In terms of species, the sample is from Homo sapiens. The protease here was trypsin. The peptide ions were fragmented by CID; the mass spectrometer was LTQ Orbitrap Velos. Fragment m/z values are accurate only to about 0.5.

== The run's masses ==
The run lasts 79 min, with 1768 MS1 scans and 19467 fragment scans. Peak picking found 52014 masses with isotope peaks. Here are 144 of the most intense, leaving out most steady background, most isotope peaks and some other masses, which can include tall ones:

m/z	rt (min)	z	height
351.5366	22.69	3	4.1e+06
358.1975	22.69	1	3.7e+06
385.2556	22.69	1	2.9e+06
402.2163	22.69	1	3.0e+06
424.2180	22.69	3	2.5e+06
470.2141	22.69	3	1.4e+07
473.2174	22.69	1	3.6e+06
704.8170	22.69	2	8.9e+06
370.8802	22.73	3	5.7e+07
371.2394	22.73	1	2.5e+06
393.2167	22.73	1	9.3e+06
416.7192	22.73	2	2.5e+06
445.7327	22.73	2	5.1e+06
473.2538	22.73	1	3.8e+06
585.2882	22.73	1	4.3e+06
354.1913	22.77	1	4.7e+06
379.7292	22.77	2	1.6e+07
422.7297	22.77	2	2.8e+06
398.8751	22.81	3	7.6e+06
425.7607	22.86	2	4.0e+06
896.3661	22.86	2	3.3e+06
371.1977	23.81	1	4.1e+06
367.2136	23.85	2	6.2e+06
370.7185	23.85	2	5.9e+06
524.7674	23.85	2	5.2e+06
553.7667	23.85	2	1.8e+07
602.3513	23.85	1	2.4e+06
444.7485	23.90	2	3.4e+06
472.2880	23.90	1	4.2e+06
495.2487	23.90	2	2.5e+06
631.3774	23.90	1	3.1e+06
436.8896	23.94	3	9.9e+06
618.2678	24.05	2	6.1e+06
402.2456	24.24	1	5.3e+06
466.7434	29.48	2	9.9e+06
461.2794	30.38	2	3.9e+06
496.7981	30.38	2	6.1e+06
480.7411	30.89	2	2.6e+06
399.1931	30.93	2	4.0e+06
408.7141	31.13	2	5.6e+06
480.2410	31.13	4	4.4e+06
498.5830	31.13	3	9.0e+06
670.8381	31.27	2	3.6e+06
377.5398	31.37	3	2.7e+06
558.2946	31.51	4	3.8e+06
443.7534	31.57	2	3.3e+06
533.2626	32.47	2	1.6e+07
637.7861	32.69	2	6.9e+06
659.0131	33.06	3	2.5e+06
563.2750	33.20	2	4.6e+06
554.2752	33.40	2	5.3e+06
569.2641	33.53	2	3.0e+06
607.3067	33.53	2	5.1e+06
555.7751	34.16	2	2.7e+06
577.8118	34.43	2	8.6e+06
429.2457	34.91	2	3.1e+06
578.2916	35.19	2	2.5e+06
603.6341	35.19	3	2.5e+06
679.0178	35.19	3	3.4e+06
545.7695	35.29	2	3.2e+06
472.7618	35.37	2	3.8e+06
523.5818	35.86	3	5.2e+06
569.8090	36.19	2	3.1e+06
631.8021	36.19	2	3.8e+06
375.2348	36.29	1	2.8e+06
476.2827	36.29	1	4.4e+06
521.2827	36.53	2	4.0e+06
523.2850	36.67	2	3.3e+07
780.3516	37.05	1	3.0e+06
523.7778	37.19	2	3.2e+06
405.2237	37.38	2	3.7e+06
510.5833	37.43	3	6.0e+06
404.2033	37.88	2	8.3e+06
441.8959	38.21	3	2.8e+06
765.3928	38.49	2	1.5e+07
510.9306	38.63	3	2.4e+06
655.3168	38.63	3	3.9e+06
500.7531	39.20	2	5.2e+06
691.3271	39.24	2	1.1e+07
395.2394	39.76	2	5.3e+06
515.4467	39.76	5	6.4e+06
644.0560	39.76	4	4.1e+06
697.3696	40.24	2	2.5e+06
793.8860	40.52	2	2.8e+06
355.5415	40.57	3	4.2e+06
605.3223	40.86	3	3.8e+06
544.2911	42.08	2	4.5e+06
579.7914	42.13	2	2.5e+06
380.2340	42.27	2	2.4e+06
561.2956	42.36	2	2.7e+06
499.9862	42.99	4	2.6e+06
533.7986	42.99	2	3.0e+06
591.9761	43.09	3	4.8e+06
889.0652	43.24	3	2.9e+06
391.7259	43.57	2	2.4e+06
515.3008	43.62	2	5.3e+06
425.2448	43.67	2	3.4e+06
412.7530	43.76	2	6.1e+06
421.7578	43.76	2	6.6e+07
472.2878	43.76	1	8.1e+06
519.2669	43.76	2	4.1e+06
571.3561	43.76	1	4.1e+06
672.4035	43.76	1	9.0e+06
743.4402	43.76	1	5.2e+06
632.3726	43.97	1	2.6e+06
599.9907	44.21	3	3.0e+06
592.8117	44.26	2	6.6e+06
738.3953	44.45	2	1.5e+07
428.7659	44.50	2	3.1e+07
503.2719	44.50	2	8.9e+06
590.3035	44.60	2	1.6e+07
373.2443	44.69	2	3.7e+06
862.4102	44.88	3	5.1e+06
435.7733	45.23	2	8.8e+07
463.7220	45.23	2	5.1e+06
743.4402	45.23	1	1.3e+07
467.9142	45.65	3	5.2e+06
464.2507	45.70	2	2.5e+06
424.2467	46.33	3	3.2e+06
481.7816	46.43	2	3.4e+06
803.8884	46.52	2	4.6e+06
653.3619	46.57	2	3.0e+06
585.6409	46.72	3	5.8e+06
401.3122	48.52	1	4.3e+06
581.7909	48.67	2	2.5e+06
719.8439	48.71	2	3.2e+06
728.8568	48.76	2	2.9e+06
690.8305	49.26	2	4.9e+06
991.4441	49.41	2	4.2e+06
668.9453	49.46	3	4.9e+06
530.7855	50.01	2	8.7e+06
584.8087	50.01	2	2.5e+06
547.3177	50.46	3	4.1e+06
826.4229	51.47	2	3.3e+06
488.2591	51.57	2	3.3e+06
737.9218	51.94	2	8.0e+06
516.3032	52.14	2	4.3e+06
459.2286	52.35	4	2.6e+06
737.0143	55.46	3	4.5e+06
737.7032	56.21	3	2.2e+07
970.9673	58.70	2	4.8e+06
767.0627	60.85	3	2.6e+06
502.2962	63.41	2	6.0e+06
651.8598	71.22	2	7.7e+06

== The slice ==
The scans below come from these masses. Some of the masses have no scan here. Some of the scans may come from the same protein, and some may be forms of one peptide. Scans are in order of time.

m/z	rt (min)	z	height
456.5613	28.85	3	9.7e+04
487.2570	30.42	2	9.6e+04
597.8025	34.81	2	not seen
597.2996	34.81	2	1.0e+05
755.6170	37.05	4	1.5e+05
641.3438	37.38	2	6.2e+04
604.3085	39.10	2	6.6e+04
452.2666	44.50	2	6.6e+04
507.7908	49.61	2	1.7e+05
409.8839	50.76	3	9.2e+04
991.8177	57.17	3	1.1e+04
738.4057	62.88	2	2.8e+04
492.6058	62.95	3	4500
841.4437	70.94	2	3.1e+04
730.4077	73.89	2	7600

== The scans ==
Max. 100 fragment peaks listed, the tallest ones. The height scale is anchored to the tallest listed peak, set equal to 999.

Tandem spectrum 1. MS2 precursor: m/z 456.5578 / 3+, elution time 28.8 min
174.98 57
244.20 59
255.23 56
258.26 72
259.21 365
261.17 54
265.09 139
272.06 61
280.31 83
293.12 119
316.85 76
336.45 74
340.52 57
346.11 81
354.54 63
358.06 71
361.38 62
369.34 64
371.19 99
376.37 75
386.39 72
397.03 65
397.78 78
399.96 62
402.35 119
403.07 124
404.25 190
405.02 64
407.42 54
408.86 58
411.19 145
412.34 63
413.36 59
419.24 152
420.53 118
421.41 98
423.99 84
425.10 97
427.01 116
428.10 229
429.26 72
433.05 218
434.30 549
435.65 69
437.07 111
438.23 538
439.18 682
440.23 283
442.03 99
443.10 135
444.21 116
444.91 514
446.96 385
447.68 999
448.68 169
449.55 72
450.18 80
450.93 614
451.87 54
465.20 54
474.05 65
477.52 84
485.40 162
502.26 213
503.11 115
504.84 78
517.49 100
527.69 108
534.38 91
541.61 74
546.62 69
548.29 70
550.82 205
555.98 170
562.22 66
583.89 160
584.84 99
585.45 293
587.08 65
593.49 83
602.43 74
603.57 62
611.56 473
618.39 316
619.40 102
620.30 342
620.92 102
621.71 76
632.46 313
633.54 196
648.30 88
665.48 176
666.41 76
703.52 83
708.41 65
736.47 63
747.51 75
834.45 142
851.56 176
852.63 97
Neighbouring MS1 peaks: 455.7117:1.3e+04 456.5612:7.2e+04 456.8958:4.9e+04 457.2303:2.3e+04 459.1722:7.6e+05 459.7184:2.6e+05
Interpreted peaks: y3+ (404.25), y4+ (517.49), y5+ (632.46), y5++ (316.85), y6+ (703.52), y9++ (555.98), y10++ (620.30), b4+ (502.26), b5+ (665.48), b6+ (736.47), b7+ (851.56), b10++ (611.56), y4++ or y2-NH3+ (259.21), p-H2O+++ (450.93), b5+ isotope (666.41), b7+ isotope (852.63)
Hits: {"KEEDYADLKEK": "firm"}
Source protein: Kinesin-like protein KIF20B (KIF20B, Q96Q89)

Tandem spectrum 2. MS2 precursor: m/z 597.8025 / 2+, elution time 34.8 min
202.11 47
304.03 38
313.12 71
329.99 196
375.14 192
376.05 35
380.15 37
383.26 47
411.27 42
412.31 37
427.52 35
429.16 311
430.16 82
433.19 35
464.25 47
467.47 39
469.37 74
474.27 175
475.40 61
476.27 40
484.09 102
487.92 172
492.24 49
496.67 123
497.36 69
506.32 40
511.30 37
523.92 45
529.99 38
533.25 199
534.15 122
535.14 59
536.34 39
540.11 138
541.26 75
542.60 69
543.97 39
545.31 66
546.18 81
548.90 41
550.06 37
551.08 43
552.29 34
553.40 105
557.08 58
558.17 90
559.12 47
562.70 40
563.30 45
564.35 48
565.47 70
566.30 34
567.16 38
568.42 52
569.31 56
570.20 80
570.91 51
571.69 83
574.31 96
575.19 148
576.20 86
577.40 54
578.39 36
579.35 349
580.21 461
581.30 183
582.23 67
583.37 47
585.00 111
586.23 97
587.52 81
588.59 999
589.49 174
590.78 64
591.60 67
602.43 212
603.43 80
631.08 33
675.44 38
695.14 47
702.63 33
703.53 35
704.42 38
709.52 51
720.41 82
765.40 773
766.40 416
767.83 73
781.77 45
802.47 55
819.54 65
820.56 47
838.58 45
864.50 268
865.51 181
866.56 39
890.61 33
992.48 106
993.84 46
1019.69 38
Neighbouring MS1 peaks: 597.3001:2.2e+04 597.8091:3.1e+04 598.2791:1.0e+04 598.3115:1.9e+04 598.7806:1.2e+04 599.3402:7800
Interpreted peaks: y3+ (375.14), y4+ (474.27), y5+ (545.31), y6+ (602.43), y7+ (765.40), y8+ (864.50), y9+ (992.48), y9++ (496.67), b2+ (202.11), b3+ (329.99), b4+ (429.16), b7+ (720.41), y9-H2O++ (487.92), b3-NH3+ (313.12), b4-H2O+ (411.27), b5-H2O+ (574.31), b5-NH3+ (575.19), p-H2O++ (588.59), y3+ isotope (376.05), b4+ isotope (430.16), y4+ isotope (475.40), y6+ isotope (603.43), y7+ isotope (766.40), y8+ isotope (865.51)
Hits: {"NSQVYGAVAER via the M+1 peak": "firm"}
Source protein: Zinc finger and SCAN domain-containing protein 29 (ZSCAN29, Q8IWY8)

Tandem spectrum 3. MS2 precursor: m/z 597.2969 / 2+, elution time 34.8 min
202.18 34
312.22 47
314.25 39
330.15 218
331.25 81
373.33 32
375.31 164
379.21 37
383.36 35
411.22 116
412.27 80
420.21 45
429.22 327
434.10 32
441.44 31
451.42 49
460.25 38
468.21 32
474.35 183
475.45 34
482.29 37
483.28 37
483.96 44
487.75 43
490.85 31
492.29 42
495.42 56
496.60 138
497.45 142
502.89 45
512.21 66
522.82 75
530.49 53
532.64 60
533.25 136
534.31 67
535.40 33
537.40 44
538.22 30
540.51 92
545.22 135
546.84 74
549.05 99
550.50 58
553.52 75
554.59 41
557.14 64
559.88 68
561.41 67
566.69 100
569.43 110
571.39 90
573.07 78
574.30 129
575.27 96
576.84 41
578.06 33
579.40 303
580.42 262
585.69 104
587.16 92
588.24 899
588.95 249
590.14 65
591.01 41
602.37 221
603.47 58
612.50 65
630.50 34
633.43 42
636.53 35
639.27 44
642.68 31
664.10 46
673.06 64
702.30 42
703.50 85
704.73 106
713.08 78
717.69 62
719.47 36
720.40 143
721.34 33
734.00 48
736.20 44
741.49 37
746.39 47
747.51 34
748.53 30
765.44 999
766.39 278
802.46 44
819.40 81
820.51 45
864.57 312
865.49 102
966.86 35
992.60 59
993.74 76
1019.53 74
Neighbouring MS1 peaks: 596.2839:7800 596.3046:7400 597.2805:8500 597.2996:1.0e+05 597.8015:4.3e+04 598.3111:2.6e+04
Interpreted peaks: y3+ (375.31), y4+ (474.35), y5+ (545.22), y6+ (602.37), y7+ (765.44), y8+ (864.57), y9+ (992.60), y10++ (540.51), b2+ (202.18), b3+ (330.15), b4+ (429.22), b7+ (720.40), b8+ (819.40), b10+ (1019.53), b3-H2O+ (312.22), b4-H2O+ (411.22), b5-H2O+ (574.30), b7-H2O+ (702.30), b8-NH3+ (802.46), p-H2O++ (588.24), y4+ isotope (475.45), y6+ isotope (603.47), b7+ isotope (721.34), y7+ isotope (766.39), b8+ isotope (820.51), y8+ isotope (865.49)
Hits: {"NSQVYGAVAER": "firm"}
Source protein: Zinc finger and SCAN domain-containing protein 29 (ZSCAN29, Q8IWY8)

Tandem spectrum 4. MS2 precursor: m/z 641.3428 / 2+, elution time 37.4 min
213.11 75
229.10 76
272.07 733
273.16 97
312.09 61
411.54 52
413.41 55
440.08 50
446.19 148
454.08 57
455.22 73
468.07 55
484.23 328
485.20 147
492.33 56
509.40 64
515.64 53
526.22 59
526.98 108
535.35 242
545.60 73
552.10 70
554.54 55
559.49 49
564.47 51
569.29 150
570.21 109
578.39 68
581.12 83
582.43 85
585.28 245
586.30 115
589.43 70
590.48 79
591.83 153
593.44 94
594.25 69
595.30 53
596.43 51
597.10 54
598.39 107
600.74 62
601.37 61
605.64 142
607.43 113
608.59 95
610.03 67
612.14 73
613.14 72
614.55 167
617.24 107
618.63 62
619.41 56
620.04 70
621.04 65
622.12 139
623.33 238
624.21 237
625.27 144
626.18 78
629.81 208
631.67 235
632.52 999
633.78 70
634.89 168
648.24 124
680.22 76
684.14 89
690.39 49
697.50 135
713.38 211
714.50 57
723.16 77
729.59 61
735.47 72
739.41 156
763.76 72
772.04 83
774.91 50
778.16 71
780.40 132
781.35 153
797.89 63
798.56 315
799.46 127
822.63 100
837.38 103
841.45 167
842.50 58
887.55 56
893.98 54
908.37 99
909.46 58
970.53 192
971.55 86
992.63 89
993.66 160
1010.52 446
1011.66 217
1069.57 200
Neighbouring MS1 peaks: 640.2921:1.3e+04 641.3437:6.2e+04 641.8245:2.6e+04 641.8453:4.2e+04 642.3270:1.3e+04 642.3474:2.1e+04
Interpreted peaks: y2+ (272.07), y4+ (484.23), y5+ (585.28), y6+ (713.38), y7+ (841.45), y8+ (970.53), y9+ (1069.57), y9++ (535.35), y10++ (591.83), b2+ (213.11), b5+ (569.29), b6+ (697.50), b7+ (798.56), b9+ (1010.52), b7-H2O+ (780.40), b7-NH3+ (781.35), p-H2O++ (632.52), y5+ isotope (586.30), y6+ isotope (714.50), b7+ isotope (799.46), y7+ isotope (842.50), y8+ isotope (971.55), b9+ isotope (1011.66)
Hits: {"VLVEQQTPDPR": "firm"}
Source protein: DNA topoisomerase 3-alpha (TOP3A, Q13472)

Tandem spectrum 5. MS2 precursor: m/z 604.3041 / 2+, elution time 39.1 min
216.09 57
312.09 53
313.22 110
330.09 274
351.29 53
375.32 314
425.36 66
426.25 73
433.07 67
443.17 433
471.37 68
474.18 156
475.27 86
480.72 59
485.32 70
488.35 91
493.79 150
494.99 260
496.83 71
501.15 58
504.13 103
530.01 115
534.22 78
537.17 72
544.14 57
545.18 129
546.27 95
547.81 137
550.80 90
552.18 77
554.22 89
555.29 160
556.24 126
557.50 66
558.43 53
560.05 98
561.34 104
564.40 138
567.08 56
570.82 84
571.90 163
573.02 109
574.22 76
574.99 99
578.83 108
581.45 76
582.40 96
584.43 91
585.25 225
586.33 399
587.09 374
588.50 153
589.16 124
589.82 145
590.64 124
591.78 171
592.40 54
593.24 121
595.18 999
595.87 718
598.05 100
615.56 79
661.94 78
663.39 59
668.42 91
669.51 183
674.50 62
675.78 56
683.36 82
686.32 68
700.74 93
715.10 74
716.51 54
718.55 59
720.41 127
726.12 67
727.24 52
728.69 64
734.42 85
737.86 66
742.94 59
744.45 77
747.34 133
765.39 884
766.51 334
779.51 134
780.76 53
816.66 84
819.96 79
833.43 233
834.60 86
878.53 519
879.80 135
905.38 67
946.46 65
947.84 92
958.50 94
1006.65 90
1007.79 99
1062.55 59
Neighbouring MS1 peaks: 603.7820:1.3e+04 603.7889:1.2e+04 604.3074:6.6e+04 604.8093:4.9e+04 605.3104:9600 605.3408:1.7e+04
Interpreted peaks: y3+ (375.32), y4+ (474.18), y5+ (545.18), y7+ (765.39), y8+ (878.53), y9+ (1006.65), b3+ (330.09), b4+ (443.17), b6+ (663.39), b7+ (734.42), b8+ (833.43), y6-NH3+ (585.25), y7-H2O+ (747.34), b3-H2O+ (312.09), b3-NH3+ (313.22), b4-H2O+ (425.36), b4-NH3+ (426.25), p-H2O++ (595.18), y7+ isotope (766.51), b8+ isotope (834.60)
Hits: {"NSQLYGAVAER": "firm"}
Source protein: Zinc finger and SCAN domain-containing protein 29 (ZSCAN29, Q8IWY8)

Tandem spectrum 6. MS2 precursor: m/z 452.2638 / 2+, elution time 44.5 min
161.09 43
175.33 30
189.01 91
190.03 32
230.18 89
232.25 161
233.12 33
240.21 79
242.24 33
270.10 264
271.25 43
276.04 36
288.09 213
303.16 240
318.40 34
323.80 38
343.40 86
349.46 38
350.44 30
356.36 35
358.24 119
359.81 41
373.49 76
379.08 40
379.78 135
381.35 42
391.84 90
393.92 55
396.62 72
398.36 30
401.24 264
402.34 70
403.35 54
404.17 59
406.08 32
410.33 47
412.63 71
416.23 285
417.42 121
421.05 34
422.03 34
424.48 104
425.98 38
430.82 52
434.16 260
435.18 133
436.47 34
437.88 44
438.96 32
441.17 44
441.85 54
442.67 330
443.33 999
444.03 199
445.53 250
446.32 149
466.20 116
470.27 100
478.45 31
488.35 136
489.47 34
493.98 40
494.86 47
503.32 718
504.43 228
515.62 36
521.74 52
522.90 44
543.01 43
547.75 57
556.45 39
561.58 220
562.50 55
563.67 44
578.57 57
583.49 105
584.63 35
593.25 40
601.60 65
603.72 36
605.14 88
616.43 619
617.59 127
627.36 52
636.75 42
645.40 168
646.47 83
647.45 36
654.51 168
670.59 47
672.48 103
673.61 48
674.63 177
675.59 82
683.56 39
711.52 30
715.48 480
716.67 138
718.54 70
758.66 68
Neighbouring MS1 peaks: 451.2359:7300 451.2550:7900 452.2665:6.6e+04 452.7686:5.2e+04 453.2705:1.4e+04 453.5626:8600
Interpreted peaks: y2+ (232.25), y3+ (303.16), y4+ (416.23), y5+ (503.32), y6+ (616.43), y7+ (715.48), y7++ (358.24), b2+ (189.01), b3+ (288.09), b4+ (401.24), b5+ (488.35), b7+ (672.48), b3-H2O+ (270.10), b5-H2O+ (470.27), b8-H2O+ (711.52), a2+ (161.09), p-H2O++ (443.33), b4+ isotope (402.34), b5+ isotope (489.47), y5+ isotope (504.43), y6+ isotope (617.59), b7+ isotope (673.61), y7+ isotope (716.67)
Hits: {"STVISIAGR": "firm"}
Source protein: Antithrombin-III (SERPINC1, P41361, Bos taurus), a common contaminant

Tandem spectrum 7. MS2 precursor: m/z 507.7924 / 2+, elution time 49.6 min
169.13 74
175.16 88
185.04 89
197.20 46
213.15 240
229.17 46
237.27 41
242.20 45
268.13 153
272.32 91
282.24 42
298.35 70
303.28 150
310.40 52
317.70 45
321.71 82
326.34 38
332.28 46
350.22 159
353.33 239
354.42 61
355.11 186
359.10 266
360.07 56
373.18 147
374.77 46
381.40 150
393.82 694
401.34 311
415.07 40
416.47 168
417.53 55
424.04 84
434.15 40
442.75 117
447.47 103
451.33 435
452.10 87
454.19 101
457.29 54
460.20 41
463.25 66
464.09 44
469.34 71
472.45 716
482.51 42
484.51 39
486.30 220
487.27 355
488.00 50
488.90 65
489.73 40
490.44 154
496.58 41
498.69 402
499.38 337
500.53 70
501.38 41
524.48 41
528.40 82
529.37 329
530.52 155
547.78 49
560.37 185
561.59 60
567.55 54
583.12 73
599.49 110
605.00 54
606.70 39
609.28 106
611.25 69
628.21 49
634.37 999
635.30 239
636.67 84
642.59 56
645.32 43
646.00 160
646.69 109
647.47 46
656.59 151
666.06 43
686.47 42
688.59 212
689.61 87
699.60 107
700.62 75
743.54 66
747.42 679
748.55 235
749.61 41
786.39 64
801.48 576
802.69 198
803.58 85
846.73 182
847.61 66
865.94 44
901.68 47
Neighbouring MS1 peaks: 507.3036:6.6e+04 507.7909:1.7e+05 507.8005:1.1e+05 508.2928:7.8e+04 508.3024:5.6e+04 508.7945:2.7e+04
Interpreted peaks: y1+ (175.16), y2+ (272.32), y3+ (359.10), y4+ (487.27), y5+ (634.37), y6+ (747.42), y7++ (424.04), y8++ (472.45), b2+ (169.13), b3+ (268.13), b4+ (381.40), b5+ (528.40), b7+ (743.54), y4-H2O+ (469.34), p-H2O++ (498.69), y3+ isotope (360.07), y5+ isotope (635.30), y6+ isotope (748.55)
Hits: {"APVLFQSPR": "good"}
Source protein: Zinc finger and SCAN domain-containing protein 29 (ZSCAN29, Q8IWY8)

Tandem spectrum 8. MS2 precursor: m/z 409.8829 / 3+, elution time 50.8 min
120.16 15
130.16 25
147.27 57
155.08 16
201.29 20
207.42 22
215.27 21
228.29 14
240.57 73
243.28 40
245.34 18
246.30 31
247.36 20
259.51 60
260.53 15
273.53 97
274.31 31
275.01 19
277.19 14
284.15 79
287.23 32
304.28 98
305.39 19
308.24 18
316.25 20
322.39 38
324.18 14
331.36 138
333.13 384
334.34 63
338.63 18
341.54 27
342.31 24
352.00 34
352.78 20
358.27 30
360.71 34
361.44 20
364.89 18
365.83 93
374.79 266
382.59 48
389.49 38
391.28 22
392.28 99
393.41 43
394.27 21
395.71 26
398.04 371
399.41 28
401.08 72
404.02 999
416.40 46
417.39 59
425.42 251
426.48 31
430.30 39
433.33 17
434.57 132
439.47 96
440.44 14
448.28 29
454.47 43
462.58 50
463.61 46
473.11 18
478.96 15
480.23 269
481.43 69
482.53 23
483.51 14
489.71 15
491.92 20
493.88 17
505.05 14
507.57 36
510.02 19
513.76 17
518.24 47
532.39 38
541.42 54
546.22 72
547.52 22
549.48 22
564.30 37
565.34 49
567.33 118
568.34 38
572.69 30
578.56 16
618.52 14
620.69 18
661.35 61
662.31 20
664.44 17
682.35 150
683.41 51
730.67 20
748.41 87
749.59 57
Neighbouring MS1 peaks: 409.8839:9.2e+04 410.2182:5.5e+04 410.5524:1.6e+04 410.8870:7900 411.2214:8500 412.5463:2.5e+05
Interpreted peaks: y1+ (147.27), y2+ (246.30), y3+ (333.13), y4+ (480.23), y5+ (567.33), y6+ (682.35), b2+ (304.28), b3+ (417.39), b4+ (546.22), b4++ (273.53), b5+ (661.35), b5++ (331.36), b6+ (748.41), b6++ (374.79), b6-H2O++ (365.83), b7-H2O++ (439.47), p-H2O+++ (404.02), y4+ isotope (481.43), y5+ isotope (568.34), b5+ isotope (662.31), y6+ isotope (683.41)
Hits: {"FRIEDSFSVK": "firm"}
Source protein: Antithrombin-III (SERPINC1, P41361, Bos taurus), a common contaminant

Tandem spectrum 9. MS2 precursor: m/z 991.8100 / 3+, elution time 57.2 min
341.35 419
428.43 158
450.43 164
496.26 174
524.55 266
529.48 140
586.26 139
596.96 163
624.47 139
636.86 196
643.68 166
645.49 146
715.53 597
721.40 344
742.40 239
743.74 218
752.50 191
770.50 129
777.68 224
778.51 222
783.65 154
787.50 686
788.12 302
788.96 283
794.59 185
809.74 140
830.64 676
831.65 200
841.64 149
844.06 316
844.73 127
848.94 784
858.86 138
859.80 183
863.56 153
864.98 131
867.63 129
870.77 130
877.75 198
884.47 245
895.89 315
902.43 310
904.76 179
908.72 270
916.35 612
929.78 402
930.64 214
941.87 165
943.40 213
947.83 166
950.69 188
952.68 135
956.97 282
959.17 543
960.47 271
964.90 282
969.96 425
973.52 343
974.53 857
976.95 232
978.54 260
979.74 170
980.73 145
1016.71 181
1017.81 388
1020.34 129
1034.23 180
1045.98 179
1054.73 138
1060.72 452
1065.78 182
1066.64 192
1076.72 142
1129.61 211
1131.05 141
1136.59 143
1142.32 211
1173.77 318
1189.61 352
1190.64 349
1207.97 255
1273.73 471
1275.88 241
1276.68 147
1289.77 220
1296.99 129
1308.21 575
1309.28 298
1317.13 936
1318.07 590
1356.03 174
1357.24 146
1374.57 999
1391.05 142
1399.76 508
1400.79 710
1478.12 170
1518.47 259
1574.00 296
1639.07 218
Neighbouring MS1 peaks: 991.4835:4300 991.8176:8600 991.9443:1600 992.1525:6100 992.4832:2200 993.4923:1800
Interpreted peaks: y3+ (341.35), y4+ (428.43), y5+ (529.48), y8+ (830.64), y9+ (929.78), y10+ (1060.72), y11+ (1189.61), y15+ (1574.00), y15++ (787.50), y20++ (1065.78), y23++ (1275.88), b12+ (1399.76), b17++ (956.97), b14-H2O++ (783.65), y7+ or b6+ (715.53), y25+++ or y17-H2O++ (916.35), y21++ or b20++ (1129.61), y8+ isotope (831.65), y9+ isotope (930.64)
Hits: {"ILPVYEQGSHFQPSTVEMVDGETSPPK via the M+1 peak": "tentative", "ILPVYEQ(deam)GSHFQPSTVEMVDGETSPPK": "speculative", "ILPVYEQGSHFQ(deam)PSTVEMVDGETSPPK": "speculative"}
Source protein: DNA topoisomerase 3-alpha (TOP3A, Q13472)

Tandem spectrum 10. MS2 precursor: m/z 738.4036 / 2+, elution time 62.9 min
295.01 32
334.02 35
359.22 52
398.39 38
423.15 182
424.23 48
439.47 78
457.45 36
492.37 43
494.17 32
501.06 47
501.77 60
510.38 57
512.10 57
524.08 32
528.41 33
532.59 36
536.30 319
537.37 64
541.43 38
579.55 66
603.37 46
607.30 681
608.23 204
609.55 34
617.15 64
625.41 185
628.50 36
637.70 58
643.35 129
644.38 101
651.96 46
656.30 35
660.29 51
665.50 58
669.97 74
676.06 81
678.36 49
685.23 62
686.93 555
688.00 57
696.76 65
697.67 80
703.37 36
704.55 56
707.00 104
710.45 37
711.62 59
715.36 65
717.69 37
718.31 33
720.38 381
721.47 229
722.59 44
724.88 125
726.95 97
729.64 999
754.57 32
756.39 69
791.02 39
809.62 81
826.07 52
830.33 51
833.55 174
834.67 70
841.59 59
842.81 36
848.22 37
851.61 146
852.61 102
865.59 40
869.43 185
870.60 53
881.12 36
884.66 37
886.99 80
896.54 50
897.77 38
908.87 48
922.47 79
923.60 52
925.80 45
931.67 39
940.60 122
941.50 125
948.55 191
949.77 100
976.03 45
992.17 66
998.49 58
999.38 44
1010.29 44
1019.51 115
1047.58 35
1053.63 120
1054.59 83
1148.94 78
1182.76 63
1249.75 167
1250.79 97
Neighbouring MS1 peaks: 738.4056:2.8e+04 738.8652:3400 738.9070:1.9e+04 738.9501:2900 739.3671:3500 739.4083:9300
Interpreted peaks: y3+ (423.15), y4+ (536.30), y5+ (607.30), y6+ (720.38), y7+ (833.55), y8+ (948.55), y9+ (1019.51), y11+ (1249.75), b5+ (528.41), b6+ (643.35), b7+ (756.39), b8+ (869.43), b9+ (940.60), b10+ (1053.63), y6-NH3+ (703.37), b9-H2O+ (922.47), y11++ or b6-H2O+ (625.41), p-H2O++ (729.64), y3+ isotope (424.23), y4+ isotope (537.37), y5+ isotope (608.23), y6+ isotope (721.47), y7+ isotope (834.67), b8+ isotope (870.60), b9-H2O+ isotope (923.60), b10+ isotope (1054.59), y11+ isotope (1250.79)
Hits: {"LLTEADLIALM(ox)EK": "firm"}
Source protein: DNA topoisomerase 3-alpha (TOP3A, Q13472)

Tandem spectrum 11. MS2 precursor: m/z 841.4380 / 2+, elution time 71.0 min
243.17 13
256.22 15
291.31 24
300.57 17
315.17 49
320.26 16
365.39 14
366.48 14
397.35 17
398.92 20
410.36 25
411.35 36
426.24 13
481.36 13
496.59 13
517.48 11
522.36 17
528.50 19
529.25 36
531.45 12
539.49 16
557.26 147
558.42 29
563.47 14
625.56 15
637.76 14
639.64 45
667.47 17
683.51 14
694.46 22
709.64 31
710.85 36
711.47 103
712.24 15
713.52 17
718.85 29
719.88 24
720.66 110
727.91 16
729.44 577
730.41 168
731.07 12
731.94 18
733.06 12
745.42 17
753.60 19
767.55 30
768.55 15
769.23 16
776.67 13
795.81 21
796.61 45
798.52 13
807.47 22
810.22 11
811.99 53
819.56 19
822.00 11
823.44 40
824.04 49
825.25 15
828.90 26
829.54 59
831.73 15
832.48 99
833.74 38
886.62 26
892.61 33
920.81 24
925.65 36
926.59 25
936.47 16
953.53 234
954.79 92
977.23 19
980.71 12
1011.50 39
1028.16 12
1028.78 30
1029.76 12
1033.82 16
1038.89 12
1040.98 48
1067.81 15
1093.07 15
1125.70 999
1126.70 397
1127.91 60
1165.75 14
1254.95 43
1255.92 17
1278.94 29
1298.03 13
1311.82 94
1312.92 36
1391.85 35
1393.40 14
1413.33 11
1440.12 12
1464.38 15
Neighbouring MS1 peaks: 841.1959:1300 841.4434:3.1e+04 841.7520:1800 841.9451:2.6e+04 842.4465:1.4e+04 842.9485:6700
Interpreted peaks: y3+ (291.31), y7+ (729.44), y9+ (1028.78), y10+ (1125.70), y12+ (1311.82), y13++ (720.66), b5+ (557.26), b8+ (953.53), b12+ (1391.85), b4-H2O+ (410.36), b4-NH3+ (411.35), b7-NH3+ (823.44), a5+ (529.25), y7-H2O+ or y13-H2O++ (711.47), p-H2O++ (832.48), b5+ isotope (558.42), y7+ isotope (730.41), y9+ isotope (1029.76), y10+ isotope (1126.70), y12+ isotope (1312.92)
Hits: {"LEQGEPWIPDLLGSK": "firm"}
Source protein: Zinc finger and SCAN domain-containing protein 29 (ZSCAN29, Q8IWY8)

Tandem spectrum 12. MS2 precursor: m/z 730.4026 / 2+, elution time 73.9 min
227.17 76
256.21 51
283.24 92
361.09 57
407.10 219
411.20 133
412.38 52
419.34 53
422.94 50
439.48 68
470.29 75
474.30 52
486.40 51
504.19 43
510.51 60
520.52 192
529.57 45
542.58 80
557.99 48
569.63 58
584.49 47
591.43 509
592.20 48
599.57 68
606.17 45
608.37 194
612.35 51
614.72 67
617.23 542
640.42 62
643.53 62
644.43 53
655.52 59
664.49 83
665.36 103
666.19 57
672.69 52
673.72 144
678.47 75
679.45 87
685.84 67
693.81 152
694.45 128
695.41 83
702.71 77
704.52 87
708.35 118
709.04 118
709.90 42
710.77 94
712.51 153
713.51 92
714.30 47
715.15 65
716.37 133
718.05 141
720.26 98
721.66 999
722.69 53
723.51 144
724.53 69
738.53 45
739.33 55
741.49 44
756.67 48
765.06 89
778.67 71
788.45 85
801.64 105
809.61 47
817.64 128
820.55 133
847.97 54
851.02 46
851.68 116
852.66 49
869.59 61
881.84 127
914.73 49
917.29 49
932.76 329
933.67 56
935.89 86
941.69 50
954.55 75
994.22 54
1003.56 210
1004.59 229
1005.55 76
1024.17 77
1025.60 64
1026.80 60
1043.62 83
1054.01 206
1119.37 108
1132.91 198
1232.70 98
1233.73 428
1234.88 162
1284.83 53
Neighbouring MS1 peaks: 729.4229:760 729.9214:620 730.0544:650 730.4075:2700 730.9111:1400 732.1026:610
Against scan 10, this peptide measures about 16.00 Da lighter. Recurring here: scan 10's b6+, b7+ and b8+. Shifted by that mass: that scan's y3+ to 407.10, y4+ to 520.52, y5+ to 591.43, y6+ to 704.52, y7+ to 817.64.
Interpreted peaks: y3+ (407.10), y4+ (520.52), y5+ (591.43), y6+ (704.52), y7+ (817.64), y8+ (932.76), y9+ (1003.56), y10+ (1132.91), y11+ (1233.73), y11++ (617.23), b2+ (227.17), b6+ (643.53), b7+ (756.67), b8+ (869.59), y8-H2O+ (914.73), b4-H2O+ (439.48), b5-H2O+ (510.51), b7-H2O+ (738.53), b8-H2O+ (851.68), p-H2O++ (721.66), b8-H2O+ isotope (852.66), y8+ isotope (933.67), y11+ isotope (1234.88)
Hits: {"LLTEADLIALMEK": "firm"}
Source protein: DNA topoisomerase 3-alpha (TOP3A, Q13472)

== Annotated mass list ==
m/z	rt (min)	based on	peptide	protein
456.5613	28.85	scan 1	KEEDYADLKEK	KIF20B
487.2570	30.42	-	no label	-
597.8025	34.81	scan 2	NSQVYGAVAER via the M+1 peak	ZSCAN29
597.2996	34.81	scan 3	NSQVYGAVAER	ZSCAN29
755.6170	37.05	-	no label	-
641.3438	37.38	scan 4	VLVEQQTPDPR	TOP3A
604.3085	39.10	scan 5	NSQLYGAVAER	ZSCAN29
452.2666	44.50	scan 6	STVISIAGR	SERPINC1 of Bos taurus, a contaminant
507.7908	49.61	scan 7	APVLFQSPR	ZSCAN29
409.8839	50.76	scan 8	FRIEDSFSVK	SERPINC1 of Bos taurus, a contaminant
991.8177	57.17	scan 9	ILPVYEQGSHFQPSTVEMVDGETSPPK via the M+1 peak (modification uncertain)	TOP3A
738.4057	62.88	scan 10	LLTEADLIALM(ox)EK	TOP3A
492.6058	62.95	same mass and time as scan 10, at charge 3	LLTEADLIALM(ox)EK	TOP3A
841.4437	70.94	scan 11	LEQGEPWIPDLLGSK	ZSCAN29
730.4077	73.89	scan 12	LLTEADLIALMEK	TOP3A

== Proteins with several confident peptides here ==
- Scans 2, 3, 5, 7 and 11: 4 peptides of Zinc finger and SCAN domain-containing protein 29 (ZSCAN29, Q8IWY8). These scans cover residues 187-201, 275-285, 438-448 and 555-563 of its 852 residues.
- Scans 4, 9, 10 and 12: 3 peptides of DNA topoisomerase 3-alpha (TOP3A, Q13472). These scans cover residues 378-388 and 490-529 of its 1001 residues.
- Scans 6 and 8: 2 peptides of Antithrombin-III (SERPINC1, P41361, Bos taurus), a common contaminant. These scans cover residues 356-365 and 418-426 of its 465 residues.